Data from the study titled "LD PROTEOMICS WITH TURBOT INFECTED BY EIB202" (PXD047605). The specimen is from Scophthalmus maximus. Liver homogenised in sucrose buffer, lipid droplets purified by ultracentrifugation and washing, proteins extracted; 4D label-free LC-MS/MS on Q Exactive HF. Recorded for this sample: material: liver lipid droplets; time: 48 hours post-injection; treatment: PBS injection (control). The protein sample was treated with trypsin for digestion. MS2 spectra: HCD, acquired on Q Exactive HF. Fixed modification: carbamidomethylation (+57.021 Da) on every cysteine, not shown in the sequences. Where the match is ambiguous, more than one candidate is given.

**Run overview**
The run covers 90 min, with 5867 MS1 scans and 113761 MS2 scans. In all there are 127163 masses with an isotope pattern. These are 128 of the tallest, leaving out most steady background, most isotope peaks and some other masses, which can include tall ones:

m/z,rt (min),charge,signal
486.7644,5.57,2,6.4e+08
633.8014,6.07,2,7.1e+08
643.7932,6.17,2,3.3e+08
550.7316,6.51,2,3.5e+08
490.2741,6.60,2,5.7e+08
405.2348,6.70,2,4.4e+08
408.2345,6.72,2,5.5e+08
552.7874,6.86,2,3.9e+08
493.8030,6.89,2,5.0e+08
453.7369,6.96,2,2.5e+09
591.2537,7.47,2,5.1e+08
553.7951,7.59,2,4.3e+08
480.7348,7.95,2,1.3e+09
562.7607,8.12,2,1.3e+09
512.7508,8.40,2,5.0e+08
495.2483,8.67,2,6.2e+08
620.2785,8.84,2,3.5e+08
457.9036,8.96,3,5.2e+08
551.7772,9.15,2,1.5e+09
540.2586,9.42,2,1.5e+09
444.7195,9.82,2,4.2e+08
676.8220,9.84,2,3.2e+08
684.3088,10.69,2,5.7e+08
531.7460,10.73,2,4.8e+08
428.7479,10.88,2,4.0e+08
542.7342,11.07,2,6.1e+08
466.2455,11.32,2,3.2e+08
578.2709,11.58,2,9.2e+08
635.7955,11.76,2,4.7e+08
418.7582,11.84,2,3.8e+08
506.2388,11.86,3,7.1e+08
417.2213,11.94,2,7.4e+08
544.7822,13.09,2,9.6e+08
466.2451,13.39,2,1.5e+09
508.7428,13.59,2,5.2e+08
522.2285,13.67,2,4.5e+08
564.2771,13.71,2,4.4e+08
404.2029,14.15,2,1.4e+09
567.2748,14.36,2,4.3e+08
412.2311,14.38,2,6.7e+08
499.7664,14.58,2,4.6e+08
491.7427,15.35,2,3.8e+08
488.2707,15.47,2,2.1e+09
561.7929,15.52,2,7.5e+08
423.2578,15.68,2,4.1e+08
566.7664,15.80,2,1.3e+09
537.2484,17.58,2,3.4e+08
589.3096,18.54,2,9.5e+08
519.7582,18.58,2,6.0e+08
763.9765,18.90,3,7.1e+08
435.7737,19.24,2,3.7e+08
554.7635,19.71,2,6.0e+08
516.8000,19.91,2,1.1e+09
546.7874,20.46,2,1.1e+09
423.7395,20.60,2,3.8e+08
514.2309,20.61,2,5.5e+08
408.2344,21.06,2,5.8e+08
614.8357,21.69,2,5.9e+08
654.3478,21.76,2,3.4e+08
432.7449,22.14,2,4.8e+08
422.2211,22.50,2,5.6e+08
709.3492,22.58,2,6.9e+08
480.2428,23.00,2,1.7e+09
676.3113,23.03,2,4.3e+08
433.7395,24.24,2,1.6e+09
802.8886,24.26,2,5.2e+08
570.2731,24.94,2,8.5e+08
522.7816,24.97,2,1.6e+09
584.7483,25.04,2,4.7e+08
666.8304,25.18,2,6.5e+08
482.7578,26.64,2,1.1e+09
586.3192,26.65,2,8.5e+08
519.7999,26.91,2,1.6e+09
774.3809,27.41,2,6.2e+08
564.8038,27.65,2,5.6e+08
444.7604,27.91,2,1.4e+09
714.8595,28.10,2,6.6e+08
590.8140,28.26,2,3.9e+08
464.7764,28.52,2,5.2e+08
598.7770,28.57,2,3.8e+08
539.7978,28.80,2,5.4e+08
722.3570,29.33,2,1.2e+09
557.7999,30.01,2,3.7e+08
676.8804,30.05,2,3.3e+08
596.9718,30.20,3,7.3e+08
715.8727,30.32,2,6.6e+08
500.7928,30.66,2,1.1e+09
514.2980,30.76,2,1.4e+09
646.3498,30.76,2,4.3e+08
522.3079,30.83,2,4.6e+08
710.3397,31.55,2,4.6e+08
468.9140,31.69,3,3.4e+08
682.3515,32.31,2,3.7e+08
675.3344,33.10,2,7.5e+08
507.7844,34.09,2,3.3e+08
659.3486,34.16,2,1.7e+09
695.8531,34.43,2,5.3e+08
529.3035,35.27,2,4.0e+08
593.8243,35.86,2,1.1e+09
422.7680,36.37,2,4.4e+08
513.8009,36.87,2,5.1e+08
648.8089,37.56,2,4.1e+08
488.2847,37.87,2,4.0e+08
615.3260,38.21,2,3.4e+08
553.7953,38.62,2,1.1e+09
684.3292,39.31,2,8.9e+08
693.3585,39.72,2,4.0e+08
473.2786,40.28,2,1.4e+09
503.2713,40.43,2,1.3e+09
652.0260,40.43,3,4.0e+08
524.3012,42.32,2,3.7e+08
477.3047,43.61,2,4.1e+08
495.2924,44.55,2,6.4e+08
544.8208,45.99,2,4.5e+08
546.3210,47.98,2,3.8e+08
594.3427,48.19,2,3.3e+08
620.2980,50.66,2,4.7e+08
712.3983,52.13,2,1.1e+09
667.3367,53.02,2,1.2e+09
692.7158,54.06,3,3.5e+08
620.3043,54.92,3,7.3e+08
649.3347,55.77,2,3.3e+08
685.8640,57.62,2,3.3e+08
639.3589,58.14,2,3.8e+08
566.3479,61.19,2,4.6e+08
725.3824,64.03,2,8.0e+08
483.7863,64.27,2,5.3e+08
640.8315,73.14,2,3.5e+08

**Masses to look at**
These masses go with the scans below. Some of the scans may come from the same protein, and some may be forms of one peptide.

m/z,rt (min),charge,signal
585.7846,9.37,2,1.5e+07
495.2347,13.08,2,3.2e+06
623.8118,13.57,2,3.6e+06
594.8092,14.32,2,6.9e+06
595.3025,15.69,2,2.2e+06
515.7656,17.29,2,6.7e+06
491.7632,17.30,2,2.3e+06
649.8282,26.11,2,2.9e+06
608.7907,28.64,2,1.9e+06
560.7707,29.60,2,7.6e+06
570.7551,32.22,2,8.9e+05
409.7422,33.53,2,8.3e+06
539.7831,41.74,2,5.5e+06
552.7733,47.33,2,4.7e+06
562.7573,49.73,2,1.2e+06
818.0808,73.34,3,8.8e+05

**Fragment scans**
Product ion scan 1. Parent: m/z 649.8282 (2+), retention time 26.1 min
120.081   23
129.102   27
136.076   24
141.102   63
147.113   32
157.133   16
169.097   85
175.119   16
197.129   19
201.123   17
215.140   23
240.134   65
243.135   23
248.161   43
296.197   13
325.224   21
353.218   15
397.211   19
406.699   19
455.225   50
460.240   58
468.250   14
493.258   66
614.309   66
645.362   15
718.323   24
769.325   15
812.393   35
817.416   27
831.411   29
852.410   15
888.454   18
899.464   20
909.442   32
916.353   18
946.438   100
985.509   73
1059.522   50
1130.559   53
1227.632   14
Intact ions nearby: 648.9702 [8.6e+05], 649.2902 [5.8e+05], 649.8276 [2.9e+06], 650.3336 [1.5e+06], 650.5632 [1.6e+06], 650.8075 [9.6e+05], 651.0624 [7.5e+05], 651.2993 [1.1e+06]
Ion assignments: y8 946.438 | b2 169.097 | y11++ 614.309 | b3 240.134 | a2 141.102 | y4 460.240 | y10 1130.559 | y9 1059.522 | y2 248.161 | y1 147.113 | y7 831.411 | y1-H2O 129.102 | y6 718.323 | IE-CO internal 215.140 | IE internal 243.135 | a4 325.224 | PAID internal 397.211 | b4 353.218 | b5 468.250
Matches: {"APAIDIEEPDTK": "very high, 99%"}
Protein: Putative neuroblast differentiation-associated protein AHNAK (SMAX5B_002464, A0A2U9C6B7)

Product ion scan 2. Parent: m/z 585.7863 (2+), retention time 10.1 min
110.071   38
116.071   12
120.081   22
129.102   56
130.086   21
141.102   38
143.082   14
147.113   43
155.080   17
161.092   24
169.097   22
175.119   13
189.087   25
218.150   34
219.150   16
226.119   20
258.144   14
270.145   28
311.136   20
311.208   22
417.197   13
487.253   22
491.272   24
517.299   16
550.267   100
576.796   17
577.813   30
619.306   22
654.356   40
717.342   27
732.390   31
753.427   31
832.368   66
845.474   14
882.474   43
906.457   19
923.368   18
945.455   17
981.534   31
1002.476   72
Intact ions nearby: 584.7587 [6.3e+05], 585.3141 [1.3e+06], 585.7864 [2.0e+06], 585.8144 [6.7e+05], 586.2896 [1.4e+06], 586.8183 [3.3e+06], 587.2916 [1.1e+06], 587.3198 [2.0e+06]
Ion assignments: y11++ 550.267 | y10 1002.476 | y8 832.368 | y1-H2O 129.102 | y1 147.113 | a2 141.102 | y2 218.150 | y7 717.342 | y5 487.253 | b2 169.097 | y1-NH3 130.086 | b3 226.119 | PG internal 155.080 | y9 945.455
Matches: {"APGIDTEGPDAK": "very high, 99%"}
Protein: Putative neuroblast differentiation-associated protein AHNAK (SMAX5B_002464, A0A2U9C6B7)
Apparently also in the isolation window: STVEVHLEQK/2 at m/z 585.31, with b2 189.087 | b4 417.197 | y4 517.299 | y5 654.356 | y6 753.427 | y7 882.474 | y8 981.534

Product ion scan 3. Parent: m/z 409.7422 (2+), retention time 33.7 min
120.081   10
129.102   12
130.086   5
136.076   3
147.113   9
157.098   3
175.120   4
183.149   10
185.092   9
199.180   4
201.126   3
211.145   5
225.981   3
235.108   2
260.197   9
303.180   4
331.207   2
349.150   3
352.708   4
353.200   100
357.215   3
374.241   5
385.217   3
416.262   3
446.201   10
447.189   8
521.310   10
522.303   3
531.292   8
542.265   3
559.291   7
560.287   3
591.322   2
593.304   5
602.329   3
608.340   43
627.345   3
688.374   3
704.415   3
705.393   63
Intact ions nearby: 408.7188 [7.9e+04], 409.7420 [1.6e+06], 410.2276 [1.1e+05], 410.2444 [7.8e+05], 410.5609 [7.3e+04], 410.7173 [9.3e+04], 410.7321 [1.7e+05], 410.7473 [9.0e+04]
Ion assignments: y6++ 353.200 | y6 705.393 | y5 608.340 | y1-H2O 129.102 | y4 521.310 | immonium F 120.081 | PSFN internal 446.201 | a2 183.149 | y1 147.113 | y2 260.197 | PS internal 185.092 | a5 531.292 | b5 559.291 | y1-NH3 130.086 | y3 374.241 | b2 211.145 | SFN internal 349.150 | b5-NH3 542.265 | y3-NH3 357.215 | PS-CO internal 157.098 | SF internal 235.108
Matches: {"IPSFNLK": "very high, 99%"}
Protein: Putative neuroblast differentiation-associated protein AHNAK (SMAX5B_002464, A0A2U9C6B7)

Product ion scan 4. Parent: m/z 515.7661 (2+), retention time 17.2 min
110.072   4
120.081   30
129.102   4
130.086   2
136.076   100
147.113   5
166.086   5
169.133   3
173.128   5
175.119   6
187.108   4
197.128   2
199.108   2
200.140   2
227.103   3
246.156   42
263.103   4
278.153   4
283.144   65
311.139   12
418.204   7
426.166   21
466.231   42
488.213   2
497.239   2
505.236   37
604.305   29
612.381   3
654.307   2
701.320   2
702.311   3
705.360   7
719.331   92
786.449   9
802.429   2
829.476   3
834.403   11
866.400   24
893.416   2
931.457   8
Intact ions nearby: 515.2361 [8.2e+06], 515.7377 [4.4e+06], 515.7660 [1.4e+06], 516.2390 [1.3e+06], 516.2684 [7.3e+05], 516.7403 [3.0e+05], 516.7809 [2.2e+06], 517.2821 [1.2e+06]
Ion assignments: y8++ 466.231 | b8-H2O 866.400 | y7 834.403 | y8 931.457 | y6 705.360 | y1 147.113 | y1-H2O 129.102 | y2 278.153 | a2 169.133 | b2 197.128 | y1-NH3 130.086
Matches: {"VPEANIEMK": "very high, 99%"}
Protein: Putative neuroblast differentiation-associated protein AHNAK (SMAX5B_002464, A0A2U9C6B7)
Apparently also in the isolation window: YFDVSGDAR/2 at m/z 515.24, with y1 175.119 | y2 246.156 | b2 311.139 | y4 418.204 | b3 426.166 | y5 505.236 | y6 604.305 | y7 719.331

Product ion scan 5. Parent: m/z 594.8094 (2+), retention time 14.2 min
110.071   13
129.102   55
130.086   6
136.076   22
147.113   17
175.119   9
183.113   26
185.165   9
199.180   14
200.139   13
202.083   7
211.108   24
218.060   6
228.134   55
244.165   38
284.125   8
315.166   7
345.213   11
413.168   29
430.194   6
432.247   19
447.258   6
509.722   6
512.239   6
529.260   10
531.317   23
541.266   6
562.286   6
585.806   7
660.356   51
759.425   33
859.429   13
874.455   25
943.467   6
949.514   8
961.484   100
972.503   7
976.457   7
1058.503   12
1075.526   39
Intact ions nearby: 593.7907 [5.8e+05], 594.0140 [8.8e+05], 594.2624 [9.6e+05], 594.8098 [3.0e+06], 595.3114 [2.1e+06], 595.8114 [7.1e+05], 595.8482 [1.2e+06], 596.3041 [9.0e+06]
Ion assignments: y9 961.484 | b2 228.134 | y1-H2O 129.102 | y6 660.356 | y10 1075.526 | y2 244.165 | y7 759.425 | b4-NH3 413.168 | y8 874.455 | b2-NH3 211.108 | y5 531.317 | y4 432.247 | y1 147.113 | a2 200.139 | y10-NH3 1058.503 | y3 345.213 | b5 529.260 | precursor-H2O++ 585.806 | NS internal 202.083 | b3 315.166 | y1-NH3 130.086 | y9-H2O 943.467 | b4 430.194 | b5-NH3 512.239
Matches: {"LNSDVEVSTPK": "very high, 99%"}
Protein: Putative neuroblast differentiation-associated protein AHNAK (SMAX5B_002464, A0A2U9C6B7)

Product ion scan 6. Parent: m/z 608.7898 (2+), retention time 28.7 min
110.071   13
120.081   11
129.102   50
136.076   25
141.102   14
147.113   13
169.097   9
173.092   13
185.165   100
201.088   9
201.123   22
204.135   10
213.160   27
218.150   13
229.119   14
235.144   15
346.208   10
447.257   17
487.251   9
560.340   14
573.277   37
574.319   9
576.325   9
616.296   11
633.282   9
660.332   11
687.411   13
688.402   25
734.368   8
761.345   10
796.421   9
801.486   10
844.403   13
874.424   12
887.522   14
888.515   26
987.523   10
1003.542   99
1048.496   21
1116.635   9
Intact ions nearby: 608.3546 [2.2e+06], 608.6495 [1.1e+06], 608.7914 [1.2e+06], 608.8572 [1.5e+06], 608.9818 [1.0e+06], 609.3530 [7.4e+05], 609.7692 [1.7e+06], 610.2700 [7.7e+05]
Ion assignments: y1-H2O 129.102 | y11++ 573.277 | y2-NH3 201.123 | y10 1048.496 | a2 141.102 | y8 844.403 | y2 218.150 | y1 147.113 | y6 616.296 | immonium F 120.081 | b2 169.097 | y5 487.251
Matches: {"APGFDIEGPDAK": "high, 90%"}
Protein: Putative neuroblast differentiation-associated protein AHNAK (SMAX5B_002464, A0A2U9C6B7)

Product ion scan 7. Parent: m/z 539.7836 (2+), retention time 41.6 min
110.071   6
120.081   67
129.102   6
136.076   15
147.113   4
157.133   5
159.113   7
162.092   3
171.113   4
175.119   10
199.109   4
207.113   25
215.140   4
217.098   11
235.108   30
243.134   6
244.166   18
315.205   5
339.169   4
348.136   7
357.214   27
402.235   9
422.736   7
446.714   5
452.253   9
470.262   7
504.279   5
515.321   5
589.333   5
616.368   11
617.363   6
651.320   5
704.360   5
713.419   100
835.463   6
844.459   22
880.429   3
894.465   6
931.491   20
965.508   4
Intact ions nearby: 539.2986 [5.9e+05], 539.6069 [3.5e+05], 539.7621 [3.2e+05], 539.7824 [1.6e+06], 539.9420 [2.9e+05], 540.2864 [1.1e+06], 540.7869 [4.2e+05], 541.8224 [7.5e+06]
Ion assignments: y7 713.419 | immonium F 120.081 | b2 235.108 | y7++ 357.214 | a2 207.113 | y8 844.459 | y9 931.491 | y2 244.166 | b2-H2O 217.098 | y6 616.368 | y4 402.235 | PTISA internal 470.262 | y8++ 422.736 | b3-H2O 348.136 | y1-H2O 129.102 | y5 515.321 | y3 315.205 | PT internal 199.109 | y1 147.113 | PT-CO internal 171.113 | TI internal 215.140
Matches: {"FSMPTISAPK": "very high, 99%"}
Protein: Putative neuroblast differentiation-associated protein AHNAK (SMAX5B_002464, A0A2U9C6B7)
Apparently also in the isolation window: LANYLETVR/2 at m/z 539.80, with y1 175.119 | y4 504.279 | y5 617.363 | b6 704.360 | y7 894.465 | y8 965.508

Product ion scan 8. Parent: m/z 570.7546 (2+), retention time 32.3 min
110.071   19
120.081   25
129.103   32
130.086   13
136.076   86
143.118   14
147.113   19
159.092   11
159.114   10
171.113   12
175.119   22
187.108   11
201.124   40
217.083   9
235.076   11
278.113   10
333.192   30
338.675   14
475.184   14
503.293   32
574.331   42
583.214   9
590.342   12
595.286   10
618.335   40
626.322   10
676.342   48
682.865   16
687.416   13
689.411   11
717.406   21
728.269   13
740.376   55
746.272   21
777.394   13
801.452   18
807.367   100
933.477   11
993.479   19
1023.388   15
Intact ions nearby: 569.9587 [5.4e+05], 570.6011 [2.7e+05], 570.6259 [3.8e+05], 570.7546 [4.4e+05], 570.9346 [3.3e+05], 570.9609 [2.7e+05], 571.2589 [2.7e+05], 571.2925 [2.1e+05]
Ion assignments: y6 807.367 | y1-H2O 129.103 | y2 333.192 | immonium F 120.081 | y1 147.113 | PDFD internal 475.184 | y1-NH3 130.086 | immonium W 159.092 | b2 187.108 | y4 595.286 | a2 159.114
Matches: {"VSM[+15.9949]PDFDWK": "very high, 99%"}
Protein: Putative neuroblast differentiation-associated protein AHNAK (SMAX5B_002464, A0A2U9C6B7)

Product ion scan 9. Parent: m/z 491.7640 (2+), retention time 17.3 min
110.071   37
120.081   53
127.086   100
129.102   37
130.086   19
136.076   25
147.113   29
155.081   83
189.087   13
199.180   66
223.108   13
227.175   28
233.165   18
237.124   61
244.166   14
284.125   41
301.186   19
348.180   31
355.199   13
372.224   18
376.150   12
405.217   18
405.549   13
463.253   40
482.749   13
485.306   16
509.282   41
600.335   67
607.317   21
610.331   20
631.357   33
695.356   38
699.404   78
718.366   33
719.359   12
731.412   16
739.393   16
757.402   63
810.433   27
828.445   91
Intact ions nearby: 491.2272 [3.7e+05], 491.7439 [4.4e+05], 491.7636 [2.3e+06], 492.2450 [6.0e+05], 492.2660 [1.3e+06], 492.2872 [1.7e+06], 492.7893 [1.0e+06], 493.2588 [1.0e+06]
Ion assignments: a2 127.086 | y8 828.445 | b2 155.081 | y7 699.404 | y6 600.335 | b3 284.125 | y9++ 463.253 | y1-H2O 129.102 | y1 147.113 | y8-H2O 810.433 | y1-NH3 130.086 | y3 301.186 | y4 372.224 | y5 485.306 | y2 244.166 | y4-NH3 355.199
Matches: {"GPEVDIAGPK": "very high, 99%"}
Protein: Putative neuroblast differentiation-associated protein AHNAK (SMAX5B_002464, A0A2U9C6B7)

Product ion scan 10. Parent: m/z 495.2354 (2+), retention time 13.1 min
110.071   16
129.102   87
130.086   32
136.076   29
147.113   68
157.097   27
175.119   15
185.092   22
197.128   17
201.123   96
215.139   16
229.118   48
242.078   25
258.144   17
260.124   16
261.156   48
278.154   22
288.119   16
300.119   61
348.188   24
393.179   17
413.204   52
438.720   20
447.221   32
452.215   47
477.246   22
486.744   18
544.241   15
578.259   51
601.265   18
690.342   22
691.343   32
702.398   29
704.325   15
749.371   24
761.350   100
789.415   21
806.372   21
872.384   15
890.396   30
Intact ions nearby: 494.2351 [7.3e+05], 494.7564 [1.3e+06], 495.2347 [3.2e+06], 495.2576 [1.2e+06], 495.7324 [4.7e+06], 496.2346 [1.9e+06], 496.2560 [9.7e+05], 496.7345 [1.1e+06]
Ion assignments: y7 761.350 | a2 201.123 | y1-H2O 129.102 | y1 147.113 | b2 229.118 | y1-NH3 130.086 | y8 890.396 | y2 278.154 | y3 393.179 | a3 258.144 | y8-H2O 872.384 | y6 704.325
Matches: {"VEGPDVDMK": "very high, 99%"}
Protein: Putative neuroblast differentiation-associated protein AHNAK (SMAX5B_002464, A0A2U9C6B7)

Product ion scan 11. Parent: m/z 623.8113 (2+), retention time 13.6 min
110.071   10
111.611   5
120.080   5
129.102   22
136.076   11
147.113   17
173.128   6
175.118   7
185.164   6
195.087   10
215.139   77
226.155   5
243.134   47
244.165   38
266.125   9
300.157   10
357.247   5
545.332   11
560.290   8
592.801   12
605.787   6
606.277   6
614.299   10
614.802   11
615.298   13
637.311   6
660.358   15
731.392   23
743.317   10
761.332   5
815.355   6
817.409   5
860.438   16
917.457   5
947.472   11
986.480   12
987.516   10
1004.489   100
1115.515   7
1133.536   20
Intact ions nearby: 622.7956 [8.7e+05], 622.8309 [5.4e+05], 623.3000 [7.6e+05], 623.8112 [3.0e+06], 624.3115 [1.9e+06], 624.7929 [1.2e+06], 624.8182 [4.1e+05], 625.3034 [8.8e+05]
Ion assignments: y10 1004.489 | a2 215.139 | b2 243.134 | y2 244.165 | y7 731.392 | y1-H2O 129.102 | y11 1133.536 | y1 147.113 | y8 860.438 | y6 660.358 | precursor-NH3++ 615.298 | y10-H2O 986.480 | y5 545.332 | precursor-H2O++ 614.802 | y9 947.472 | b3 300.157 | y11-H2O 1115.515 | y2-H2O 226.155 | y3 357.247
Matches: {"LEGSEADTSLPK": "very high, 99%"}
Protein: Putative neuroblast differentiation-associated protein AHNAK (SMAX5B_002464, A0A2U9C6B7)

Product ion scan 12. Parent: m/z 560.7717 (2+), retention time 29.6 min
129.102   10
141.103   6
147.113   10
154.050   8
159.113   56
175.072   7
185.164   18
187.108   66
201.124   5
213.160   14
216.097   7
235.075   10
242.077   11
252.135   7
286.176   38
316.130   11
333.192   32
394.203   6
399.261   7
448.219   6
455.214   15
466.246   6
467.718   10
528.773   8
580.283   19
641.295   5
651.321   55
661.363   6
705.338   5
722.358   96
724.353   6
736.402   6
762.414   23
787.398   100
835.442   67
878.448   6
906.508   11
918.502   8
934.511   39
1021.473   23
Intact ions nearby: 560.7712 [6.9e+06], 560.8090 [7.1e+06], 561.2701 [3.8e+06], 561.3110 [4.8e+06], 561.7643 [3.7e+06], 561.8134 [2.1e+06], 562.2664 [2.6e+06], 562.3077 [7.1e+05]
Ion assignments: y6 787.398 | b2 187.108 | a2 159.113 | y2 333.192 | y8 1021.473 | PELD internal 455.214 | b3-H2O 316.130 | y1 147.113 | y7++ 467.718 | y1-H2O 129.102 | precursor-CH4SO++ 528.773 | b7-CH4SO 724.353 | y6++ 394.203 | y3 448.219 | PELDW internal 641.295
Matches: {"VSM[+15.9949]PELDWK": "very high, 99%"}
Protein: Putative neuroblast differentiation-associated protein AHNAK (SMAX5B_002464, A0A2U9C6B7)
Apparently also in the isolation window: SVVLAANSFGR/2 at m/z 560.81, with b3 286.176 | b4 399.261 | y5 580.283 | y6 651.321 | y7 722.358 | y8 835.442 | y9 934.511

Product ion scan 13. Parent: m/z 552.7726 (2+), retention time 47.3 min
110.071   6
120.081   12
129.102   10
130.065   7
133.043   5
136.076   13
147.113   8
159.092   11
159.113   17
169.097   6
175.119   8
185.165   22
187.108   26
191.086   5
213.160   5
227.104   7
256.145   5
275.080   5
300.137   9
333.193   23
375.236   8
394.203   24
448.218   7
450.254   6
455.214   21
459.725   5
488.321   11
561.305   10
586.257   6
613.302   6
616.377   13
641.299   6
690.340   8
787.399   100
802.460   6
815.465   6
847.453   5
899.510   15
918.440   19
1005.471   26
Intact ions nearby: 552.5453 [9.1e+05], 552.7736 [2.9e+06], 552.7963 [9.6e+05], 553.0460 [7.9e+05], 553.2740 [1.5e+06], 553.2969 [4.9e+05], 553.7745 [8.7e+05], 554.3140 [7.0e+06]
Compared with scan 12, the neutral mass is about 16.00 Da lighter. The peaks in common include that scan's b2, y1, y2, y3, y6 and y6++. Shifted by that mass, divided by the ion's charge: that scan's y7++ to 459.725, y8 to 1005.471.
Ion assignments: y6 787.399 | b2 187.108 | y8 1005.471 | y6++ 394.203 | y2 333.193 | PELD internal 455.214 | y7 918.440 | a2 159.113 | immonium W 159.092 | y1-H2O 129.102 | y4 561.305 | b3-H2O 300.137 | y1 147.113 | y5 690.340 | y3 448.218 | PE internal 227.104 | b2-H2O 169.097 | y7++ 459.725
Matches: {"VSMPELDWK": "very high, 99%"}
Protein: Putative neuroblast differentiation-associated protein AHNAK (SMAX5B_002464, A0A2U9C6B7)

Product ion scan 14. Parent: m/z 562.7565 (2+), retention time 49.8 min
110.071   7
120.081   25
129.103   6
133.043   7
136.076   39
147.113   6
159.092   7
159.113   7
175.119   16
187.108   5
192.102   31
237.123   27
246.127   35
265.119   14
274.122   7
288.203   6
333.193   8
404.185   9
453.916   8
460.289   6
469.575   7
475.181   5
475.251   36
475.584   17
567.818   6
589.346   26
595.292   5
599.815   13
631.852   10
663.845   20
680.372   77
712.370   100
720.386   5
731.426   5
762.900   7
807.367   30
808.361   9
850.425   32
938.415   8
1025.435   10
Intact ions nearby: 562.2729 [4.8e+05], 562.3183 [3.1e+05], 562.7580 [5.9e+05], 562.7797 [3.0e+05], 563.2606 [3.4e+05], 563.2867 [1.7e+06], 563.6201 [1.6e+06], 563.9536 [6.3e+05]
Against scan 8, the neutral mass is about 16.00 Da lighter. Recurring here: scan 8's b2, y1, y2, y4 and y6.
Ion assignments: y6 807.367 | immonium F 120.081 | y8 1025.435 | y6++ 404.185 | y2 333.193 | y7 938.415 | a2 159.113 | immonium W 159.092 | y1 147.113 | y1-H2O 129.103 | b2 187.108 | y4 595.292
Matches: {"VSMPDFDWK": "very high, 99%"}
Protein: Putative neuroblast differentiation-associated protein AHNAK (SMAX5B_002464, A0A2U9C6B7)

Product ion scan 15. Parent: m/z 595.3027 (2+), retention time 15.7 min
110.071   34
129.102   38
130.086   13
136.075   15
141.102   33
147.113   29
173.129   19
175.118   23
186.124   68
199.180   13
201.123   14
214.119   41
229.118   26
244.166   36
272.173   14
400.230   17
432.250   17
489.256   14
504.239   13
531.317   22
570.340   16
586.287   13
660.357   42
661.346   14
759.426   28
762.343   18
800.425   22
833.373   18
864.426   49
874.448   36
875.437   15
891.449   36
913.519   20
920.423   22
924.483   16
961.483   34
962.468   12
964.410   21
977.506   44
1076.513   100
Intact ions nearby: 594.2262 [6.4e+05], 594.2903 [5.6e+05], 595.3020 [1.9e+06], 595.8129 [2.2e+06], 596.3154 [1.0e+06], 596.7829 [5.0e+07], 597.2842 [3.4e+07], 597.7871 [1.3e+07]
Relative to scan 5, the neutral mass is about 0.99 Da heavier. The peaks in common include scan 5's y1, y2, y4, y5, y6, y7, y8 and y9. Shifted by that mass: scan 5's b2 to 229.118, y10 to 1076.513.
Ion assignments: y10 1076.513 | y6 660.357 | y1-H2O 129.102 | y2 244.166 | y8 874.448 | y9 961.483 | y1 147.113 | y7 759.426 | b2 229.118 | y5 531.317 | y4 432.250 | a2 201.123 | y1-NH3 130.086
Matches: {"LN[+0.9840]SDVEVSTPK": "very high, 99%"}
Protein: Putative neuroblast differentiation-associated protein AHNAK (SMAX5B_002464, A0A2U9C6B7)

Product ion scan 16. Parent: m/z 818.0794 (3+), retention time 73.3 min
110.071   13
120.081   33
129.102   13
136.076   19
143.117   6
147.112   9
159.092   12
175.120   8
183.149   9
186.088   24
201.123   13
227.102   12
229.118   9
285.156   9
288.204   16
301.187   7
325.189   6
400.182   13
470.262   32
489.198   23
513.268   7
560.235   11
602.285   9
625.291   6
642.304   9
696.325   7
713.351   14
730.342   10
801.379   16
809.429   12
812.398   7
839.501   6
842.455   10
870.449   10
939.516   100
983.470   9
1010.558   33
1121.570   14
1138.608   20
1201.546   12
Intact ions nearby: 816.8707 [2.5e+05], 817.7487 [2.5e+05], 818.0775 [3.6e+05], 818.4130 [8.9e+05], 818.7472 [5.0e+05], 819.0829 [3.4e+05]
Ion assignments: y9 939.516 | y10 1010.558 | immonium F 120.081 | y9++ 470.262 | b2 186.088 | PEFD internal 489.198 | y11 1138.608 | b7 713.351 | y11-NH3 1121.570 | y1-H2O 129.102 | DI-CO internal 201.123 | b4 400.182 | PE internal 227.102 | b11 1201.546 | PEFDIQ internal 730.342 | y8 842.455 | y16++ 870.449 | b6 642.304 | DI internal 229.118 | b3 285.156 | PEFDI internal 602.285 | y1 147.112 | b7-NH3 696.325 | b5 513.268 | y3 301.187 | precursor-NH3+++ 812.398 | b6-NH3 625.291
Matches: {"ANVDIEAPEFDIQAPELDIAGPK": "very high, 99%"}
Protein: Putative neuroblast differentiation-associated protein AHNAK (SMAX5B_002464, A0A2U9C6B7)

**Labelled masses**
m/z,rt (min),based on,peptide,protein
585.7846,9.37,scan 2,APGIDTEGPDAK,Putative neuroblast differentiation-associated protein AHNAK (A0A2U9C6B7)
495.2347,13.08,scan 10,VEGPDVDMK,Putative neuroblast differentiation-associated protein AHNAK (A0A2U9C6B7)
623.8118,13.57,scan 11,LEGSEADTSLPK,Putative neuroblast differentiation-associated protein AHNAK (A0A2U9C6B7)
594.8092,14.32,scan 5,LNSDVEVSTPK,Putative neuroblast differentiation-associated protein AHNAK (A0A2U9C6B7)
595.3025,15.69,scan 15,LN[+0.9840]SDVEVSTPK,Putative neuroblast differentiation-associated protein AHNAK (A0A2U9C6B7)
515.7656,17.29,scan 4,VPEANIEMK,Putative neuroblast differentiation-associated protein AHNAK (A0A2U9C6B7)
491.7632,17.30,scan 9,GPEVDIAGPK,Putative neuroblast differentiation-associated protein AHNAK (A0A2U9C6B7)
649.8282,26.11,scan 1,APAIDIEEPDTK,Putative neuroblast differentiation-associated protein AHNAK (A0A2U9C6B7)
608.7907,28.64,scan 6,APGFDIEGPDAK,Putative neuroblast differentiation-associated protein AHNAK (A0A2U9C6B7)
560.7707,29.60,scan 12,VSM[+15.9949]PELDWK,Putative neuroblast differentiation-associated protein AHNAK (A0A2U9C6B7)
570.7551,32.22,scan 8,VSM[+15.9949]PDFDWK,Putative neuroblast differentiation-associated protein AHNAK (A0A2U9C6B7)
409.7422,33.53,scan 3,IPSFNLK,Putative neuroblast differentiation-associated protein AHNAK (A0A2U9C6B7)
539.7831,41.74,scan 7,FSMPTISAPK,Putative neuroblast differentiation-associated protein AHNAK (A0A2U9C6B7)
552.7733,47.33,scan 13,VSMPELDWK,Putative neuroblast differentiation-associated protein AHNAK (A0A2U9C6B7)
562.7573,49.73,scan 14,VSMPDFDWK,Putative neuroblast differentiation-associated protein AHNAK (A0A2U9C6B7)
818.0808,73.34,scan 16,ANVDIEAPEFDIQAPELDIAGPK,Putative neuroblast differentiation-associated protein AHNAK (A0A2U9C6B7)

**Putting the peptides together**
- Scans 1, 2, 3, 4, 5, 6, 7, 8, 9, 10, 11, 12, 13, 14, 15 and 16: 13 peptides of Putative neuroblast differentiation-associated protein AHNAK (SMAX5B_002464, A0A2U9C6B7). These scans cover residues 811-819, 825-835, 997-1031, 1076-1087, 1179-1187, 1212-1221, 1279-1285, 1289-1297, 1314-1325, 1341-1349, 1556-1567 and 1621-1630 of its 2433 residues.